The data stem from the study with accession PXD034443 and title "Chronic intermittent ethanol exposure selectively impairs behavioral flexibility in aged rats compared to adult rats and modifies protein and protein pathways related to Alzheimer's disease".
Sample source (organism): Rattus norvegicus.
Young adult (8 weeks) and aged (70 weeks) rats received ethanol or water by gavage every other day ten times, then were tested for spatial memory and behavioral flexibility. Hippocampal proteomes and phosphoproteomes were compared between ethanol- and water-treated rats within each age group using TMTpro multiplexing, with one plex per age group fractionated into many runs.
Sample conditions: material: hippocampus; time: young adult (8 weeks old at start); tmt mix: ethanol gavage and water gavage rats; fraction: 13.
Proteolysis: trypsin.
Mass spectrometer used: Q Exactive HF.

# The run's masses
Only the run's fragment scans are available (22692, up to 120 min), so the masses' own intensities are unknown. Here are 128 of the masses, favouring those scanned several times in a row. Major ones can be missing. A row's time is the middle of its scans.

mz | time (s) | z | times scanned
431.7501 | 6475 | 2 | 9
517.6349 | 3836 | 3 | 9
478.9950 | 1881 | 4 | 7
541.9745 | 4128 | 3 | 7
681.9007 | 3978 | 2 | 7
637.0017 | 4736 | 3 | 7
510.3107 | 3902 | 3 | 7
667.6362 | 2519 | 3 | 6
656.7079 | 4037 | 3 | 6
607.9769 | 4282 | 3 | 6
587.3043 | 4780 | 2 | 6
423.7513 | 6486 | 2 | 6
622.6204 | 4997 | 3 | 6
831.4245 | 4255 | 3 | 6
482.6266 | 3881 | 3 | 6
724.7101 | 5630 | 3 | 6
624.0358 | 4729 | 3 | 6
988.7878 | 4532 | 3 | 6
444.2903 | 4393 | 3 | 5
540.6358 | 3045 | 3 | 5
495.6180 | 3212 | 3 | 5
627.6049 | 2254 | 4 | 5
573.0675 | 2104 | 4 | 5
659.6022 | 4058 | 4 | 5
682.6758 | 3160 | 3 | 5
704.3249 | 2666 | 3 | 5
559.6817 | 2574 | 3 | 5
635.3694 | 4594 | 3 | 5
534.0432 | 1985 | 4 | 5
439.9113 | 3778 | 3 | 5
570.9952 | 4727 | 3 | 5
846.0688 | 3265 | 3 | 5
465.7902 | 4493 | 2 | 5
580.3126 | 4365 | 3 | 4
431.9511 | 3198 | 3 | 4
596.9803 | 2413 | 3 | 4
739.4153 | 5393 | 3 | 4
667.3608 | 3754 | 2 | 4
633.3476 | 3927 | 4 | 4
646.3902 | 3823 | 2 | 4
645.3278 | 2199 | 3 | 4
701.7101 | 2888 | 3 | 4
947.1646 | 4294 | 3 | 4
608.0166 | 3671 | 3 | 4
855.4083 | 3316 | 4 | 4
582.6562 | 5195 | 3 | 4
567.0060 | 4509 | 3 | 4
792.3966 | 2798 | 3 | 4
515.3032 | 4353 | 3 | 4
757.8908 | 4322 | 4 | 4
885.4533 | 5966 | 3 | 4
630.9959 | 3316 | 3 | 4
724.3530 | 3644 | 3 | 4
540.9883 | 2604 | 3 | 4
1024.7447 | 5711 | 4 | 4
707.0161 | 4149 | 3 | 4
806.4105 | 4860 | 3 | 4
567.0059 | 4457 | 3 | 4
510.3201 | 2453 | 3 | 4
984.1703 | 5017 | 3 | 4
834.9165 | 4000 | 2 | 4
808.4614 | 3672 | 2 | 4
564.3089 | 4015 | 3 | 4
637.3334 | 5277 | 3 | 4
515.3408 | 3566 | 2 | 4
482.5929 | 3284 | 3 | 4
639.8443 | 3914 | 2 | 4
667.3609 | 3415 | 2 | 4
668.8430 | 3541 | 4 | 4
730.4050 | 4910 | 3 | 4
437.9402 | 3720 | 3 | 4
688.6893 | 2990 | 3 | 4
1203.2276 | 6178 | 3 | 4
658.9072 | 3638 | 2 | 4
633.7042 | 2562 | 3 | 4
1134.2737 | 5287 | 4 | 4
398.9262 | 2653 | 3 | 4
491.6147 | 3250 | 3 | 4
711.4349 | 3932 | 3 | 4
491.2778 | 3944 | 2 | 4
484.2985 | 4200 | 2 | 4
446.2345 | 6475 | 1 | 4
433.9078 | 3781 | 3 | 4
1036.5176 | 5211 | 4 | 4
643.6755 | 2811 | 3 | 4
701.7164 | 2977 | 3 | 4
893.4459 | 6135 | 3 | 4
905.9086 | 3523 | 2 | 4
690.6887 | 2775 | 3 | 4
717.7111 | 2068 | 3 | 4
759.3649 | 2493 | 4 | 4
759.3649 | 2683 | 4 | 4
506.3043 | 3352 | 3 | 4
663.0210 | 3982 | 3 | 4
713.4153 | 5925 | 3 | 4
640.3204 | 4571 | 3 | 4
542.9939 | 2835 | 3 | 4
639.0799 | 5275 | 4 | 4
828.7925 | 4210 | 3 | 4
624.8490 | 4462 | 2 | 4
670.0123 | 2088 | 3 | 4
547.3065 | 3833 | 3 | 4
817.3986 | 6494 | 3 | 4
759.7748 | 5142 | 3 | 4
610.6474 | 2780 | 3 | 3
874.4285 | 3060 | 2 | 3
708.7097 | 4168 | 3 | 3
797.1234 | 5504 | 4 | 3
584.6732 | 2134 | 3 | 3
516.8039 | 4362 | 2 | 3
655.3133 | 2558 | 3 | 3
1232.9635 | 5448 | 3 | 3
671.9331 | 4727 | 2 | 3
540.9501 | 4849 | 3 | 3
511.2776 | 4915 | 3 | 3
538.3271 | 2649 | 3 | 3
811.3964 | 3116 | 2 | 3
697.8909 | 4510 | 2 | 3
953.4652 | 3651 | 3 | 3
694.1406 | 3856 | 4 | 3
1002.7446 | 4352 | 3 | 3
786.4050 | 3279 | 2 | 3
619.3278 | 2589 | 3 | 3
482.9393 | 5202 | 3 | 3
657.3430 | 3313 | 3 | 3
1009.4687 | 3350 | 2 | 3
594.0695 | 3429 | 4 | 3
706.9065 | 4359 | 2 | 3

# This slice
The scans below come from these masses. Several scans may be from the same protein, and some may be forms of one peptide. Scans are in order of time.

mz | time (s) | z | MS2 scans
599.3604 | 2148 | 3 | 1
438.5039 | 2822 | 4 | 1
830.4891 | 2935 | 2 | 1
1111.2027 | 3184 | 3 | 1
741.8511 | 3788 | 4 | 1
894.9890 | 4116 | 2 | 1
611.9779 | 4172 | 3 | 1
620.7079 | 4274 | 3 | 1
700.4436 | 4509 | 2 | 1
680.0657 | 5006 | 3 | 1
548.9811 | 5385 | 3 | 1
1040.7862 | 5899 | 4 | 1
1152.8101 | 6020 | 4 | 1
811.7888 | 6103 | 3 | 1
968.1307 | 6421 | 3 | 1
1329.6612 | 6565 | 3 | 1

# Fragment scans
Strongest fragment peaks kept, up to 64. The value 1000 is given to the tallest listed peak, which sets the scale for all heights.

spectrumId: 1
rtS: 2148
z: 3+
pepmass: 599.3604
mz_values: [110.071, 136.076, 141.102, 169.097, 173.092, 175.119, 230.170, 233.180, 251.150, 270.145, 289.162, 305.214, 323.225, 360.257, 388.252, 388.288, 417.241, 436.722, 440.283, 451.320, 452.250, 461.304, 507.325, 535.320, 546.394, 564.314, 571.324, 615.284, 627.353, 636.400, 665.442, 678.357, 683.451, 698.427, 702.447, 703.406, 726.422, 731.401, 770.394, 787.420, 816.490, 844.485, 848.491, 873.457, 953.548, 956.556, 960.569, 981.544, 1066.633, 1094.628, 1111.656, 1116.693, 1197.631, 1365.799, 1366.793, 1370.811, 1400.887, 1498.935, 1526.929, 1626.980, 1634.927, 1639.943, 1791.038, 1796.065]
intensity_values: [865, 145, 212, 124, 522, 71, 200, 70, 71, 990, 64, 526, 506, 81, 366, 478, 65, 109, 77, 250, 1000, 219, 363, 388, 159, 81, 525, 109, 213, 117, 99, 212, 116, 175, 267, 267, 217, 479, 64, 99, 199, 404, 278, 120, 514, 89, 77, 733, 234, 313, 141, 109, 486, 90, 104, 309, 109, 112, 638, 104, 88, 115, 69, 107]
Proposed sequence: [TMTpro]-PNSGAIHLK[TMTpro]PPG
Conf.: 99%
Assignments: 270.145 -> y3; 110.071 -> H immonium; 981.544 -> b7; 1526.929 -> b9; 305.214 -> whole tag; 173.092 -> y2; 953.548 -> a7; 731.401 -> b5; 844.485 -> b6; 1094.628 -> b8; 702.447 -> y4; 703.406 -> a5; 1066.633 -> a8; 816.490 -> a6; 683.451 -> HLK[TMTpro] internal; 1498.935 -> a9; 1796.065 -> p

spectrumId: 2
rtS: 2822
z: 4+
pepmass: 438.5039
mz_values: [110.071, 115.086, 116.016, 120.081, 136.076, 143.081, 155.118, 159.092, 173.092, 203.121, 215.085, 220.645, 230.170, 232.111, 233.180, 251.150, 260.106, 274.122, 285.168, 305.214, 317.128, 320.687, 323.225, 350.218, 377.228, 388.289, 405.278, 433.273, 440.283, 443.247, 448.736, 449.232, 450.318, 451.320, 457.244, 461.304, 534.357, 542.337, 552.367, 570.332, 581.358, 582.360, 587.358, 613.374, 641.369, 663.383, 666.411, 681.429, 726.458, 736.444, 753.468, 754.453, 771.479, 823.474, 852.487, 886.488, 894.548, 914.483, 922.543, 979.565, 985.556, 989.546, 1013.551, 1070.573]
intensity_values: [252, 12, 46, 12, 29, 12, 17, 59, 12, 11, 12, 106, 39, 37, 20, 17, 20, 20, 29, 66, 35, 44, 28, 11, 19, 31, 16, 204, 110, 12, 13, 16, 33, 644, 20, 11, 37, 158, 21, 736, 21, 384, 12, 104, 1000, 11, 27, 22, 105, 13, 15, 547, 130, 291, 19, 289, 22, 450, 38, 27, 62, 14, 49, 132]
Proposed sequence: [TMTpro]-QHALC[Carbamidomethyl]VGVMK[TMTpro]
Conf.: 99%
Assignments: 641.369 -> b3; 570.332 -> b2; 451.320 -> y1; 754.453 -> b4; 914.483 -> b5; 582.360 -> y2; 886.488 -> a5; 110.071 -> H immonium; 433.273 -> b1; 542.337 -> a2; 1070.573 -> b7; 726.458 -> a4; 613.374 -> a3; 305.214 -> whole tag; 985.556 -> a6; 1013.551 -> b6; 232.111 -> C[Carbamidomethyl]V-28 internal; 317.128 -> C[Carbamidomethyl]VG internal; 681.429 -> y3; 260.106 -> C[Carbamidomethyl]V internal; 274.122 -> LC[Carbamidomethyl] internal; 449.232 -> b5-17(2+); 405.278 -> a1; 448.736 -> b5-18(2+); 736.444 -> b4-18

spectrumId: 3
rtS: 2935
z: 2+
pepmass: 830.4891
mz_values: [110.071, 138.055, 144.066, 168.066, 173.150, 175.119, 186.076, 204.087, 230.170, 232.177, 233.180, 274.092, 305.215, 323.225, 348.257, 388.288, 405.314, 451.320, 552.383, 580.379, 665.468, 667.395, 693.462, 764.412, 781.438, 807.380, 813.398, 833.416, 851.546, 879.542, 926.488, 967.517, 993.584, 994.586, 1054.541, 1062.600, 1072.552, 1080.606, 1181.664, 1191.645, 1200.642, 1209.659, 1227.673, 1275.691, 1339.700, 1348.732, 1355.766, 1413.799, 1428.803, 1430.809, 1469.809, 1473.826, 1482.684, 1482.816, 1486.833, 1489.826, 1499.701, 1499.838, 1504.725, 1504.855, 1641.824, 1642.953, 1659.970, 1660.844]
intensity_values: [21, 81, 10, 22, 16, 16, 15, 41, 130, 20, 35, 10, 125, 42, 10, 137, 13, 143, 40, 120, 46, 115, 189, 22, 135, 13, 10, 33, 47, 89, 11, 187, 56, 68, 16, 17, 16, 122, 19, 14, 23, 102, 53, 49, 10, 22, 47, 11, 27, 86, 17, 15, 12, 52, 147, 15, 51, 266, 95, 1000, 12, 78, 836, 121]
Proposed sequence: K[TMTpro]FIWNSEK[TMTpro]
Conf.: 75%
Alternatives: [TMTpro]-KFIWNSEK[TMTpro] [20%]
Assignments, assuming the first: 1659.970 -> p; 693.462 -> b3; 967.517 -> y5; 451.320 -> y1; 781.438 -> y4; 305.215 -> whole tag; 1080.606 -> b6; 580.379 -> b2; 667.395 -> y3; 1209.659 -> b7; 879.542 -> b4; 994.586 -> b5+i; 993.584 -> b5; 1227.673 -> y7; 851.546 -> a4; 665.468 -> a3; 552.383 -> a2; 764.412 -> y4-17; 1181.664 -> a7; 1062.600 -> b6-18; 1191.645 -> b7-18; 405.314 -> a1

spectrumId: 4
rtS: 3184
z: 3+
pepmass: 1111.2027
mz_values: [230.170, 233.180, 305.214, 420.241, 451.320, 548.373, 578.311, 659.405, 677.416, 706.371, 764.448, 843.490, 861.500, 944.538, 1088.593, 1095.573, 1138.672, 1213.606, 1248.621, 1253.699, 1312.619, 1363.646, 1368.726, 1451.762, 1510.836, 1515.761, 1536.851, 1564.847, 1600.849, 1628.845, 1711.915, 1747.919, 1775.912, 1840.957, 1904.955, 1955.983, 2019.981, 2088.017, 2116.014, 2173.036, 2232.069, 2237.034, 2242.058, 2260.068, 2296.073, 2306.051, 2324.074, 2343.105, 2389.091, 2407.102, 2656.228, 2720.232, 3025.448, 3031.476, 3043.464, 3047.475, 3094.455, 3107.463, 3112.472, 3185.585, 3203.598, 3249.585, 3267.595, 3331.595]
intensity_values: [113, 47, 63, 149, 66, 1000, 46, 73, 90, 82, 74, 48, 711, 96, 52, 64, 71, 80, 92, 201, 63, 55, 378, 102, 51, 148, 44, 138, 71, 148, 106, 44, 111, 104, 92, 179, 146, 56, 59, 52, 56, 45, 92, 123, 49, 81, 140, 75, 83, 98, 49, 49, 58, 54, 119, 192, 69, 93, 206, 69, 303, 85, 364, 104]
Proposed sequence: [TMTpro]-DSAQK[TMTpro]DDM[Oxidation]IFEDC[Carbamidomethyl]GSM[Oxidation]PSEPK[TMTpro]
Conf.: 99%
Assignments: 548.373 -> y2; 861.500 -> y5; 1368.726 -> b7; 1253.699 -> b6; 1955.983 -> b12-64; 420.241 -> b1; 1515.761 -> b8; 1628.845 -> b9; 2019.981 -> b12; 2324.074 -> b15; 1564.847 -> b9-64; 2260.068 -> b15-64; 1775.912 -> b10; 1711.915 -> b10-64; 3331.595 -> p; 1840.957 -> b11-64; 1451.762 -> b8-64; 2407.102 -> b16-64; 944.538 -> y6-64; 1904.955 -> b11; 1248.621 -> y9-64; 677.416 -> y3; 706.371 -> b4; 2306.051 -> b15-18; 764.448 -> y4; 659.405 -> y3-18; 1600.849 -> a9; 1138.672 -> b5; 451.320 -> y1; 1095.573 -> y7; 305.214 -> whole tag; 1312.619 -> y9; 2116.014 -> b13-64; 1363.646 -> y10-64; 1088.593 -> y8-64; 2173.036 -> b14-64; 2296.073 -> a15; 2720.232 -> b19-64; 843.490 -> y5-18; 578.311 -> b3; 2237.034 -> b14; 1747.919 -> a10

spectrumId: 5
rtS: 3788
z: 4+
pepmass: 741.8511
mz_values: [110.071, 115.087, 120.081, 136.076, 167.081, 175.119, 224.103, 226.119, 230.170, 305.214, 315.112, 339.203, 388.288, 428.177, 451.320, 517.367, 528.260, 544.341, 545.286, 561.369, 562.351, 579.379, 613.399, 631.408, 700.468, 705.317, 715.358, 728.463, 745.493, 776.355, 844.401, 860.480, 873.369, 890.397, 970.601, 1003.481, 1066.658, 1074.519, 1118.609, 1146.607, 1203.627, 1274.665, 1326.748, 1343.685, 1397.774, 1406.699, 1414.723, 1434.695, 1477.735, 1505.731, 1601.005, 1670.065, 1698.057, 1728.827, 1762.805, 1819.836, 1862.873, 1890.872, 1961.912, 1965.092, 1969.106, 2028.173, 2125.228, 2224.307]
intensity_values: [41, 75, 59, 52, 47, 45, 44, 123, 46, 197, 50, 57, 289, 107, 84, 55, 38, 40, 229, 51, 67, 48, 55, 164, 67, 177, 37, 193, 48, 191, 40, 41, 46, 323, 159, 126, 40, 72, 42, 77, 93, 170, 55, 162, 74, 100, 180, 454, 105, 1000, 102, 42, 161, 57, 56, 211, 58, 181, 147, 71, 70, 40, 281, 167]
Proposed sequence: [TMTpro]-LVFQC[Carbamidomethyl]GHGAC[Carbamidomethyl]APC[Carbamidomethyl]GAALNAC[Carbamidomethyl]PIC[Carbamidomethyl]R
Conf.: 99%
Assignments: 1505.731 -> b11; 1434.695 -> b10; 890.397 -> y7; 545.286 -> y4; 1819.836 -> b14; 305.214 -> whole tag; 776.355 -> y6; 1890.872 -> b15; 705.317 -> y5; 1274.665 -> b9; 1961.912 -> b16; 1003.481 -> y8; 1477.735 -> a11; 1406.699 -> a10; 1203.627 -> b8; 1146.607 -> b7; 1074.519 -> y9; 120.081 -> F immonium; 1862.873 -> a15; 1762.805 -> b13; 517.367 -> b2; 315.112 -> PC[Carbamidomethyl]G internal; 873.369 -> y7-17; 175.119 -> y1; 1118.609 -> a7; 110.071 -> H immonium; 528.260 -> y4-17

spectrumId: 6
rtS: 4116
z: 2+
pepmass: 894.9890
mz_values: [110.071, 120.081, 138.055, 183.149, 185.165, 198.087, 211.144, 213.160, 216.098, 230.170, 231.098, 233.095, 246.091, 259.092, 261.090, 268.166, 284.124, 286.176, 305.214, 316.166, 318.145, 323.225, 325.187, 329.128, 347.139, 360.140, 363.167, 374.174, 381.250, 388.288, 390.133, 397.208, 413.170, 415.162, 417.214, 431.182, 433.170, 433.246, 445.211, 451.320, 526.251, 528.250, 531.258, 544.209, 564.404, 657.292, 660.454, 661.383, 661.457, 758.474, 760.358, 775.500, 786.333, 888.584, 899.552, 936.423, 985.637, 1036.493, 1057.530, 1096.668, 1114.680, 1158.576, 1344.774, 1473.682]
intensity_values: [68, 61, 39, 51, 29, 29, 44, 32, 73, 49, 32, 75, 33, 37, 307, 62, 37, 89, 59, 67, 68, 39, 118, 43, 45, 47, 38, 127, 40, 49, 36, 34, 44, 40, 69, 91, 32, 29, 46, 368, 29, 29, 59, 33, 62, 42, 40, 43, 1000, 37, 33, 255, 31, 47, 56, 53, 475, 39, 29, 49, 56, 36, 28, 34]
Proposed sequence: MEIATEEPLNPIK[TMTpro]
Conf.: 99%
Assignments: 661.457 -> y3; 985.637 -> y6; 451.320 -> y1; 261.090 -> b2; 775.500 -> y4; 374.174 -> b3; 325.187 -> PLN internal; 286.176 -> IAT internal; 233.095 -> a2; 417.214 -> a4; 268.166 -> IAT-18 internal; 564.404 -> y2; 305.214 -> whole tag; 1114.680 -> y7; 183.149 -> PL-28 internal; 1096.668 -> y7-18; 888.584 -> y5; 360.140 -> TEE internal; 445.211 -> b4; 211.144 -> PL internal; 657.292 -> b6-18; 259.092 -> EE internal; 758.474 -> y4-17; 231.098 -> TE internal; 786.333 -> b7-18; 528.250 -> b5-18; 1344.774 -> y9

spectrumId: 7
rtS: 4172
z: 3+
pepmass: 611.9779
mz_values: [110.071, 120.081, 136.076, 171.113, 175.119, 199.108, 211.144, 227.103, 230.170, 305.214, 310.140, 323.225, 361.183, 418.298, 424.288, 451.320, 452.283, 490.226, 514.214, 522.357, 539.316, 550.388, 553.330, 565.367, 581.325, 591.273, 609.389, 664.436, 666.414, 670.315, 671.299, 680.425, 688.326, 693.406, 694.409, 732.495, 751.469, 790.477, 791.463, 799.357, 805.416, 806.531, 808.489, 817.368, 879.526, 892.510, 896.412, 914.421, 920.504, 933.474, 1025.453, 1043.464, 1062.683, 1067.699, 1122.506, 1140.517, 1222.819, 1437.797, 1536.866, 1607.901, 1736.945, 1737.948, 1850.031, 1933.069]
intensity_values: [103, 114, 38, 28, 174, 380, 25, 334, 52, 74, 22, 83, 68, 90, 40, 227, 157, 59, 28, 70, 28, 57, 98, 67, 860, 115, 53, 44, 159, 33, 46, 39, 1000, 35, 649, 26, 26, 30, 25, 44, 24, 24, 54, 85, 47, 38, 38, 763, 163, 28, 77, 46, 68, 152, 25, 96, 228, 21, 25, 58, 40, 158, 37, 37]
Proposed sequence: [TMTpro]-FEIPEPEPTEADR
Conf.: 99%
Assignments: 688.326 -> y6; 581.325 -> b2; 914.421 -> y8; 694.409 -> b3; 199.108 -> PT internal; 227.103 -> PE internal; 175.119 -> y1; 920.504 -> b5; 666.414 -> a3; 452.283 -> b1; 591.273 -> y5; 120.081 -> F immonium; 553.330 -> a2; 1140.517 -> y10; 817.368 -> y7; 1025.453 -> y9-18; 305.214 -> whole tag; 361.183 -> y3; 490.226 -> y4; 1043.464 -> y9; 671.299 -> y6-17; 799.357 -> y7-18; 424.288 -> a1; 892.510 -> a5; 896.412 -> y8-18; 670.315 -> y6-18; 171.113 -> PT-28 internal; 514.214 -> PTEAD internal; 211.144 -> IP internal; 791.463 -> b4; 1122.506 -> y10-18

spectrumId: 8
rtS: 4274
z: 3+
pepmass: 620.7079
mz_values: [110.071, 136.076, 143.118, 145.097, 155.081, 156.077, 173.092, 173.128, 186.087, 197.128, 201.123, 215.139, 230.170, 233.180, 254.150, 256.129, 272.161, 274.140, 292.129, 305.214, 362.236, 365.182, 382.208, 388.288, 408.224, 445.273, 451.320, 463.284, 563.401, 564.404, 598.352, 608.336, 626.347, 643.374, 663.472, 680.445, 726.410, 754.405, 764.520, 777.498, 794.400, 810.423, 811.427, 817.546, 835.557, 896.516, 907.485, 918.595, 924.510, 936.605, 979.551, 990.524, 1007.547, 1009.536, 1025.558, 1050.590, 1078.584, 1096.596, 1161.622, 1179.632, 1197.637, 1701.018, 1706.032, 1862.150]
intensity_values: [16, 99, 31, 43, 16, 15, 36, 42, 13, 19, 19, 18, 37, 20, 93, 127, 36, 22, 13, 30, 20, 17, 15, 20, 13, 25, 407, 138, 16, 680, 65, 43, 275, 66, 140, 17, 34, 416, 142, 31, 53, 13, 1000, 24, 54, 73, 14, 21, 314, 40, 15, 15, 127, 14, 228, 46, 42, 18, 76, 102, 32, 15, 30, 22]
Proposed sequence: [TMTpro]-GTYQGLTATVLK[TMTpro]
Conf.: 99%
Assignments: 811.427 -> b5; 564.404 -> y2; 754.405 -> b4; 451.320 -> y1; 924.510 -> b6; 626.347 -> b3; 1025.558 -> b7; 764.520 -> y4; 663.472 -> y3; 463.284 -> b2; 256.129 -> TAT-18 internal; 1007.547 -> b7-18; 1179.632 -> b9-18; 136.076 -> Y immonium; 254.150 -> GLT-18 internal; 896.516 -> a6; 598.352 -> a3; 835.557 -> y5; 794.400 -> b5-17; 145.097 -> TA-28 internal; 608.336 -> b3-18; 1078.584 -> b8-18; 173.128 -> TV-28 internal; 936.605 -> y6; 272.161 -> GLT internal; 173.092 -> TA internal; 726.410 -> a4; 1197.637 -> b9; 305.214 -> whole tag; 445.273 -> b2-18; 817.546 -> y5-18; 274.140 -> TAT internal; 918.595 -> y6-18; 362.236 -> b1; 197.128 -> LT-18 internal; 201.123 -> TV internal; 215.139 -> LT internal; 1096.596 -> b8; 155.081 -> TA-18 internal; 907.485 -> b6-17; 186.087 -> QG internal; 292.129 -> YQ internal

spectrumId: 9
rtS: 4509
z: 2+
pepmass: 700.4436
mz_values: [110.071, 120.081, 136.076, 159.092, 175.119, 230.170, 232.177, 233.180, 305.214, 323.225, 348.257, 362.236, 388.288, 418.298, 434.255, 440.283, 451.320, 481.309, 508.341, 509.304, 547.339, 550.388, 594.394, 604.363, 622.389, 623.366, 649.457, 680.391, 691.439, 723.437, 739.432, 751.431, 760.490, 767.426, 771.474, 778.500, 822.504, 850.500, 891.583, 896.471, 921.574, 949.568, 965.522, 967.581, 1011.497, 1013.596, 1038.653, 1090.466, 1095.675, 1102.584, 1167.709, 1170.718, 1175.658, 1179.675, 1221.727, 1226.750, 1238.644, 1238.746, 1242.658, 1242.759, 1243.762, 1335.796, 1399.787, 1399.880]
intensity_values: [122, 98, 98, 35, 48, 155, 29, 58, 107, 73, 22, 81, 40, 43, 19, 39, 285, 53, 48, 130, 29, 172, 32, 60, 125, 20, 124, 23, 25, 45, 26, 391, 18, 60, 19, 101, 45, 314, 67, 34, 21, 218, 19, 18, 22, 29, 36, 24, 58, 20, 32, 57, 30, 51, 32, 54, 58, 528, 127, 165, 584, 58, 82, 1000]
Proposed sequence: [TMTpro]-GFLEVVK[TMTpro]
Conf.: 99%
Assignments: 1399.880 -> p; 751.431 -> b4; 850.500 -> b5; 451.320 -> y1; 949.568 -> b6; 550.388 -> y2; 509.304 -> b2; 622.389 -> b3; 649.457 -> y3; 305.214 -> whole tag; 778.500 -> y4; 120.081 -> F immonium; 362.236 -> b1; 891.583 -> y5; 481.309 -> a2; 822.504 -> a5; 723.437 -> a4; 1038.653 -> y6; 594.394 -> a3; 691.439 -> p-18(2+); 921.574 -> a6; 760.490 -> y4-18

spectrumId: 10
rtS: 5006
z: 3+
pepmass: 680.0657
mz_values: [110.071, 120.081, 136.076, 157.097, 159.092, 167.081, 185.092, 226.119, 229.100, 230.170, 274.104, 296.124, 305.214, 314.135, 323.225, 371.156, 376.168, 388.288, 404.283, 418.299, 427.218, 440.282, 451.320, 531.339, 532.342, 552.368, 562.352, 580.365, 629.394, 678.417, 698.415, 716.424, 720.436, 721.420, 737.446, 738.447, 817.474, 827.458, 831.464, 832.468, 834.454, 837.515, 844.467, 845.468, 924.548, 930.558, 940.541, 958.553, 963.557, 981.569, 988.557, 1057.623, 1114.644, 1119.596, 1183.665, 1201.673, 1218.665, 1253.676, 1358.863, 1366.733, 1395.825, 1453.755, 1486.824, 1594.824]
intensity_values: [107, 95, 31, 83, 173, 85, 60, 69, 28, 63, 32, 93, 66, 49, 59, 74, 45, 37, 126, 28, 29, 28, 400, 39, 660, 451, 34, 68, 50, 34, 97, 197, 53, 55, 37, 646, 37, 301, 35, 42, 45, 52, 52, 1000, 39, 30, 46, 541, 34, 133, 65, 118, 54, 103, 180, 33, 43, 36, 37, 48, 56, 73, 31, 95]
Proposed sequence: [TMTpro]-VQPSELVGSVWTK[TMTpro]
Conf.: 99%
Assignments: 845.468 -> b5; 532.342 -> b2; 738.447 -> y3; 958.553 -> b6; 552.368 -> y2; 451.320 -> y1; 827.458 -> b5-18; 716.424 -> b4; 1183.665 -> b9-18; 159.092 -> W immonium; 981.569 -> y6; 404.283 -> b1; 1057.623 -> b7; 698.415 -> b4-18; 296.124 -> PSE-18 internal; 167.081 -> PS-18 internal; 157.097 -> VG internal; 226.119 -> QP internal; 305.214 -> whole tag; 185.092 -> PS internal; 721.420 -> y3-17; 1114.644 -> b8; 720.436 -> y3-18; 837.515 -> y4; 629.394 -> b3; 314.135 -> PSE internal; 940.541 -> b6-18; 924.548 -> y5; 817.474 -> a5; 963.557 -> y6-18; 1201.673 -> b9; 1486.824 -> b11; 930.558 -> a6; 427.218 -> PSEL internal

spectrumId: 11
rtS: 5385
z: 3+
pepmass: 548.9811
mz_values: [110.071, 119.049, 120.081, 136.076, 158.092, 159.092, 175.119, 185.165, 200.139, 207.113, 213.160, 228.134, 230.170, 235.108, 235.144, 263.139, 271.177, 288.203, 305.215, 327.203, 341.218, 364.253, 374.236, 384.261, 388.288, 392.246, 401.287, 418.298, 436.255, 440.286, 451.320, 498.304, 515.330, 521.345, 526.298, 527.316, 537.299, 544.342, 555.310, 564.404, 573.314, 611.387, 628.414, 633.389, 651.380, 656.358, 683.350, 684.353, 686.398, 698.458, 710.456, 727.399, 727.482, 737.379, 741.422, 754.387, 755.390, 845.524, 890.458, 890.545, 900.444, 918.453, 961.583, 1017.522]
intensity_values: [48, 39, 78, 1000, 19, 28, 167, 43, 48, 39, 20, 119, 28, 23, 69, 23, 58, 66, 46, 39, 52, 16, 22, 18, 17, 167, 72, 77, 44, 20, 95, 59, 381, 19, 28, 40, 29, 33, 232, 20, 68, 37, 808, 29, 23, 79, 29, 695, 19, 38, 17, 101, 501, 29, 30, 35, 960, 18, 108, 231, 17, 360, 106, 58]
Proposed sequence: [TMTpro]-SYEAYVLNIIR
Conf.: 99%
Assignments: 136.076 -> Y immonium; 755.390 -> b4; 628.414 -> y5; 684.353 -> b3; 727.482 -> y6; 515.330 -> y4; 918.453 -> b5; 555.310 -> b2; 890.545 -> y7; 175.119 -> y1; 392.246 -> b1; 228.134 -> LN internal; 890.458 -> a5; 961.583 -> y8; 727.399 -> a4; 656.358 -> a3; 401.287 -> y3; 235.144 -> YV-28 internal; 288.203 -> y2; 498.304 -> y4-17; 1017.522 -> b6; 271.177 -> y2-17; 341.218 -> LNI internal; 200.139 -> LN-28 internal; 305.215 -> whole tag; 185.165 -> VL-28 internal; 527.316 -> a2; 207.113 -> AY-28 internal; 327.203 -> VLN internal; 611.387 -> y5-17; 737.379 -> b4-18; 537.299 -> b2-18; 263.139 -> YV internal; 235.108 -> AY internal; 440.286 -> VLNI internal; 213.160 -> VL internal; 158.092 -> y1-17; 384.261 -> y3-17; 710.456 -> y6-17; 900.444 -> b5-18; 364.253 -> a1

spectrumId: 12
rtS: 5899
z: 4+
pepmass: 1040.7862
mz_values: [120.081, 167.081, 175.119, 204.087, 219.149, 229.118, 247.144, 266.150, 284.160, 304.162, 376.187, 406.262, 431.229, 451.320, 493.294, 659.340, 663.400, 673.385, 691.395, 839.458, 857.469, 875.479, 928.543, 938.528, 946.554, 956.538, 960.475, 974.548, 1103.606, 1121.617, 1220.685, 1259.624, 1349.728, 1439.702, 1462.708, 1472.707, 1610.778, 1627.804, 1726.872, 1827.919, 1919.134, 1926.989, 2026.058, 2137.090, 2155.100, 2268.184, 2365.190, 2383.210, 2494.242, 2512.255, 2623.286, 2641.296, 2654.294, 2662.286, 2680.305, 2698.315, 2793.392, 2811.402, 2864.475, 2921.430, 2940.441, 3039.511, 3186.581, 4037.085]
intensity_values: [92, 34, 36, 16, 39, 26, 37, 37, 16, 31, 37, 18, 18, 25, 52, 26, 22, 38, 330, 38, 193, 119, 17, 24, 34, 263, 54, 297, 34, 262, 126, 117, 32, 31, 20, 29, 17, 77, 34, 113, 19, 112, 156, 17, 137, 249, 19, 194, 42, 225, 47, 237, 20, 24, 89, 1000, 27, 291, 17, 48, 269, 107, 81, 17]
Proposed sequence: [TMTpro]-TSPTPSVFVELGEEDLEVVTVRPDAVEGAAQLSEER
Conf.: 99%
Assignments: 2698.315 -> y25; 691.395 -> b4; 974.548 -> b7; 2811.402 -> y26; 2940.441 -> y27; 956.538 -> b7-18; 1121.617 -> b8; 2268.184 -> y21; 2641.296 -> y24; 2512.255 -> y23; 2383.210 -> y22; 857.469 -> b6-18; 2026.058 -> y19; 2155.100 -> y20; 1220.685 -> b9; 875.479 -> b6; 1259.624 -> y12; 1827.919 -> y17; 1926.989 -> y18; 3039.511 -> y28; 120.081 -> F immonium; 2680.305 -> y25-18; 3186.581 -> y29; 1627.804 -> y15; 960.475 -> y9; 493.294 -> b2; 2623.286 -> y24-18; 2494.242 -> y23-18; 219.149 -> VF-28 internal; 673.385 -> b4-18; 376.187 -> FVE internal; 247.144 -> VF internal; 266.150 -> PSV-18 internal; 175.119 -> y1; 946.554 -> a7; 1103.606 -> b8-18; 1726.872 -> y16; 1349.728 -> b10; 304.162 -> y2; 2793.392 -> y26-18; 659.340 -> PSVFVE internal; 229.118 -> VE internal; 663.400 -> a4; 2365.190 -> y22-18; 406.262 -> b1; 431.229 -> PSVF internal; 2137.090 -> y20-18; 1610.778 -> y15-17; 284.160 -> PSV internal

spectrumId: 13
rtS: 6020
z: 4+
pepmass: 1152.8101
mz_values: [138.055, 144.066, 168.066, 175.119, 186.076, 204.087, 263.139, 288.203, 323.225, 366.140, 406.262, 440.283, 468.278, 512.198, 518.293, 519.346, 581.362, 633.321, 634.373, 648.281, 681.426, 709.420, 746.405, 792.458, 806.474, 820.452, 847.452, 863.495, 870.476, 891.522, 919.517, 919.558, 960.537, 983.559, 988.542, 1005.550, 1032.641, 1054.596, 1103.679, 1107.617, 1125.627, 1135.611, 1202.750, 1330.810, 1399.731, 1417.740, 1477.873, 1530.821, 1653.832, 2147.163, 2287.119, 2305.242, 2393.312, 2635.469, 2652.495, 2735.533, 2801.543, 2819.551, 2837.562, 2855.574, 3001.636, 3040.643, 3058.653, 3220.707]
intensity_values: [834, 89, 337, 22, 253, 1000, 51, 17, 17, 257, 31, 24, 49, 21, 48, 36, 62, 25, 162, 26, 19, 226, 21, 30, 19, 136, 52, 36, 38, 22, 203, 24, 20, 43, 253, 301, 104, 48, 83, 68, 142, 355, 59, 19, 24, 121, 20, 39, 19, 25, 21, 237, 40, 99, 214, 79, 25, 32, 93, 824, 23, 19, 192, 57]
Proposed sequence: [TMTpro]-YLQPLLAVQFTNLTLDTEIR, glycosylated (about 1956 Da of glycan, composition uncertain)
Conf.: 90%
Assignments: 204.087 -> HexNAc; 138.055 -> HexNAc fragment; 2855.574 -> Y1; 168.066 -> HexNAc-2H2O; 366.140 -> HexHexNAc; 186.076 -> HexNAc-H2O; 709.420 -> b3; 2652.495 -> Y0; 3058.653 -> Y2; 1032.641 -> b6; 144.066 -> HexNAc fragment; 1103.679 -> b7; 581.362 -> b2; 1202.750 -> b8; 3220.707 -> Y3; 847.452 -> y7; 468.278 -> b1; 518.293 -> y4; 633.321 -> y5; 440.283 -> a1; 919.558 -> b5; 3001.636 -> Y1+Fuc; 175.119 -> y1; 512.198 -> HexHexNAcFuc; 746.405 -> y6; 1477.873 -> b10; 960.537 -> y8; 806.474 -> b4; 681.426 -> a3; 1330.810 -> b9; 288.203 -> y2

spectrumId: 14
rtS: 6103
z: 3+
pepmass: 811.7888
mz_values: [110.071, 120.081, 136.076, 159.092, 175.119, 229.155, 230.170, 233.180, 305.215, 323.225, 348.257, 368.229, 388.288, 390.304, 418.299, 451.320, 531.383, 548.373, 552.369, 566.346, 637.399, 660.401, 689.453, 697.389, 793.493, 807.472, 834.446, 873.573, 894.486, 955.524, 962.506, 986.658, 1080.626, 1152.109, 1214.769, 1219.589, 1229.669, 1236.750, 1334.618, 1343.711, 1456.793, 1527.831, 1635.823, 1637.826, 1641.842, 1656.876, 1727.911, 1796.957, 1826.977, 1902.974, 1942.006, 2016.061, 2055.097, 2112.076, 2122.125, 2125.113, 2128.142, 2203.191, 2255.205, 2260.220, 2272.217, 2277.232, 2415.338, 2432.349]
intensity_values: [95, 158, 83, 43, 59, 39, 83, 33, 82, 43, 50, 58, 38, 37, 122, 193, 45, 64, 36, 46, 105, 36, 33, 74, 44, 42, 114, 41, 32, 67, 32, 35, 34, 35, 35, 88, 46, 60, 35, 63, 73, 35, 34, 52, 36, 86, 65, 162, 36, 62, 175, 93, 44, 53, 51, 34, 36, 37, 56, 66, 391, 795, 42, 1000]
Proposed sequence: [TMTpro]-ILGTLALIDQSETDWK[TMTpro] with a sodium ion in place of a proton (+21.982 Da); the site is not settled
Conf.: 90%
Assignments: 451.320 -> y1; 1796.957 -> b14; 418.299 -> b1; 637.399 -> y2; 2016.061 -> y15; 1219.589 -> y7; 305.215 -> whole tag; 1902.974 -> y14; 531.383 -> b2; 159.092 -> W immonium; 873.573 -> b6; 390.304 -> a1; 1334.618 -> y8; 1214.769 -> b9; 986.658 -> b7; 689.453 -> b4

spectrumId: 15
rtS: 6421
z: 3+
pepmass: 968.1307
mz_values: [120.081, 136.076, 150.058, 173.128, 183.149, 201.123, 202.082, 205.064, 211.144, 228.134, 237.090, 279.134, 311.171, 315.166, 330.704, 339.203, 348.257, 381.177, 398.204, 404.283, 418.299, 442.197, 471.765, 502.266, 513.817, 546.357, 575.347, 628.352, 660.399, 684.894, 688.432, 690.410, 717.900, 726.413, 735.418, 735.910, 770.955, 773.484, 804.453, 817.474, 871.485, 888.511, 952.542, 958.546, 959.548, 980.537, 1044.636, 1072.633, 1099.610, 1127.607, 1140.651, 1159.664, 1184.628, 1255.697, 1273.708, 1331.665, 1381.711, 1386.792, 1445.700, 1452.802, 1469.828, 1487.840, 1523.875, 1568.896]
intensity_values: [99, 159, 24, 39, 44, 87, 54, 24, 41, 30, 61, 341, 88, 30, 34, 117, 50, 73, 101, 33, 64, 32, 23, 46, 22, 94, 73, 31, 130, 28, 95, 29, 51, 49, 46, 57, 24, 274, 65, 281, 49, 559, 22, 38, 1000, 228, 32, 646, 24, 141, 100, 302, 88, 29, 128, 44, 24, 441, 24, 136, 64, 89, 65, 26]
Proposed sequence: [TMTpro]-VGNIEYFGM[Oxidation]GGFYGFPLQYYPY
Conf.: 99%
Assignments: 279.134 -> y2; 817.474 -> b5; 980.537 -> b6; 136.076 -> Y immonium; 1127.607 -> b7; 339.203 -> PLQ internal; 120.081 -> F immonium; 688.432 -> b4; 1184.628 -> b8; 575.347 -> b3; 502.266 -> PLQY internal; 1331.665 -> b9; 404.283 -> b1; 442.197 -> y3; 1445.700 -> b11; 1099.610 -> a7; 1381.711 -> b11-64; 952.542 -> a6

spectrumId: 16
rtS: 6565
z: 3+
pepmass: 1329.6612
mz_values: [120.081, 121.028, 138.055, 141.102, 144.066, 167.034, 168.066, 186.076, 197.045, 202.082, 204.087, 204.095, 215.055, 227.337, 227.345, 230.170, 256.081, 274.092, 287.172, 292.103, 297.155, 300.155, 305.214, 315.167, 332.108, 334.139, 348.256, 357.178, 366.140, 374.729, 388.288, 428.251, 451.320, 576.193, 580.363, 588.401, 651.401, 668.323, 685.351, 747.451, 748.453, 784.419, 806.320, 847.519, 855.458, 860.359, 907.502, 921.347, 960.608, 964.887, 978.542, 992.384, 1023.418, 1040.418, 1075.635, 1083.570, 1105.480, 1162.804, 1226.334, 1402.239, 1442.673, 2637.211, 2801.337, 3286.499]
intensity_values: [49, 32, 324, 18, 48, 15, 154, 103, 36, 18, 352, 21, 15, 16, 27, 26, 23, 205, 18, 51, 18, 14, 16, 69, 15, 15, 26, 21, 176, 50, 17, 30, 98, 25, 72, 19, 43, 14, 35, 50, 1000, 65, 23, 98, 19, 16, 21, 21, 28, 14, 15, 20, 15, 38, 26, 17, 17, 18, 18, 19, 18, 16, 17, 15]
Proposed sequence: NSLIEQVADLDDEFADLVLGEFSEDFDLVPAEK[TMTpro]
Conf.: 90%
Assignments: 748.453 -> y4; 451.320 -> y1; 847.519 -> y5; 580.363 -> y2; 315.167 -> b3; 784.419 -> b7; 374.729 -> y4(2+); 120.081 -> F immonium; 651.401 -> y3; 685.351 -> b6; 428.251 -> b4; 960.608 -> y6; 1075.635 -> y7; 357.178 -> EQV internal; 855.458 -> b8; 297.155 -> b3-18; 202.082 -> b2; 1442.673 -> b13; 287.172 -> a3; 1083.570 -> b10; 305.214 -> whole tag; 334.139 -> FAD internal; 332.108 -> SED internal; 300.155 -> ADL internal; 668.323 -> b6-17

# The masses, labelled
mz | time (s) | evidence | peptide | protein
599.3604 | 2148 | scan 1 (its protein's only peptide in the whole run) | [TMTpro]-PNSGAIHLK[TMTpro]PPG | Phf24 (rests on one peptide)
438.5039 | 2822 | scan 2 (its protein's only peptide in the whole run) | [TMTpro]-QHALC[Carbamidomethyl]VGVMK[TMTpro] | Mcts1 (rests on one peptide)
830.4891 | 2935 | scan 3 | K[TMTpro]FIWNSEK[TMTpro] (site uncertain) | Atp1b1
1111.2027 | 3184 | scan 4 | [TMTpro]-DSAQK[TMTpro]DDM[Oxidation]IFEDC[Carbamidomethyl]GSM[Oxidation]PSEPK[TMTpro] | Atp1b1
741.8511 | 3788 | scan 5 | [TMTpro]-LVFQC[Carbamidomethyl]GHGAC[Carbamidomethyl]APC[Carbamidomethyl]GAALNAC[Carbamidomethyl]PIC[Carbamidomethyl]R | Mib2
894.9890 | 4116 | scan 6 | MEIATEEPLNPIK[TMTpro] | Ppa2
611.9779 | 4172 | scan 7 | [TMTpro]-FEIPEPEPTEADR | Sos1
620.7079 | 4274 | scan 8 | [TMTpro]-GTYQGLTATVLK[TMTpro] | Slc25a1
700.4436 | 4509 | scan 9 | [TMTpro]-GFLEVVK[TMTpro] | Mib2
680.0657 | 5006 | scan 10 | [TMTpro]-VQPSELVGSVWTK[TMTpro] | Sos1
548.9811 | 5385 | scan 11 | [TMTpro]-SYEAYVLNIIR | Atp1b1
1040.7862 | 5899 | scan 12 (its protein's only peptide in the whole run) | [TMTpro]-TSPTPSVFVELGEEDLEVVTVRPDAVEGAAQLSEER | Bcl2l13 (rests on one peptide)
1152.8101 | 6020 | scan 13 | [TMTpro]-YLQPLLAVQFTNLTLDTEIR carrying about 1956 Da of N-glycan of unsettled composition | Atp1b1
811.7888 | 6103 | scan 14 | [TMTpro]-ILGTLALIDQSETDWK[TMTpro] plus a sodium ion in place of a proton (+21.982 Da), site not determined | Ppa2
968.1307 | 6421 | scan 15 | [TMTpro]-VGNIEYFGM[Oxidation]GGFYGFPLQYYPY | Atp1b1
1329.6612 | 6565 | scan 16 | NSLIEQVADLDDEFADLVLGEFSEDFDLVPAEK[TMTpro] | Gfm2

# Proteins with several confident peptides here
- Scans 3, 4, 11, 13 and 15: 5 peptides of Sodium/potassium-transporting ATPase subunit beta-1 (Atp1b1, P07340). These scans cover residues 14-21, 97-107, 114-134, 225-246 and 255-274 of its 304 residues.
- Scans 5 and 9: 2 peptides of E3 ubiquitin-protein ligase MIB2 (Mib2, Q68LP1). These scans cover residues 556-562 and 937-960 of its 971 residues.
- Scans 6 and 14: 2 peptides of inorganic diphosphatase (Ppa2, D4A830). These scans cover residues 101-113 and 183-198 of its 329 residues.
- Scans 7 and 10: 2 peptides of Son of sevenless homolog 1 (Drosophila) (Sos1, A6H9Q3). These scans cover residues 648-660 and 799-811 of its 1319 residues.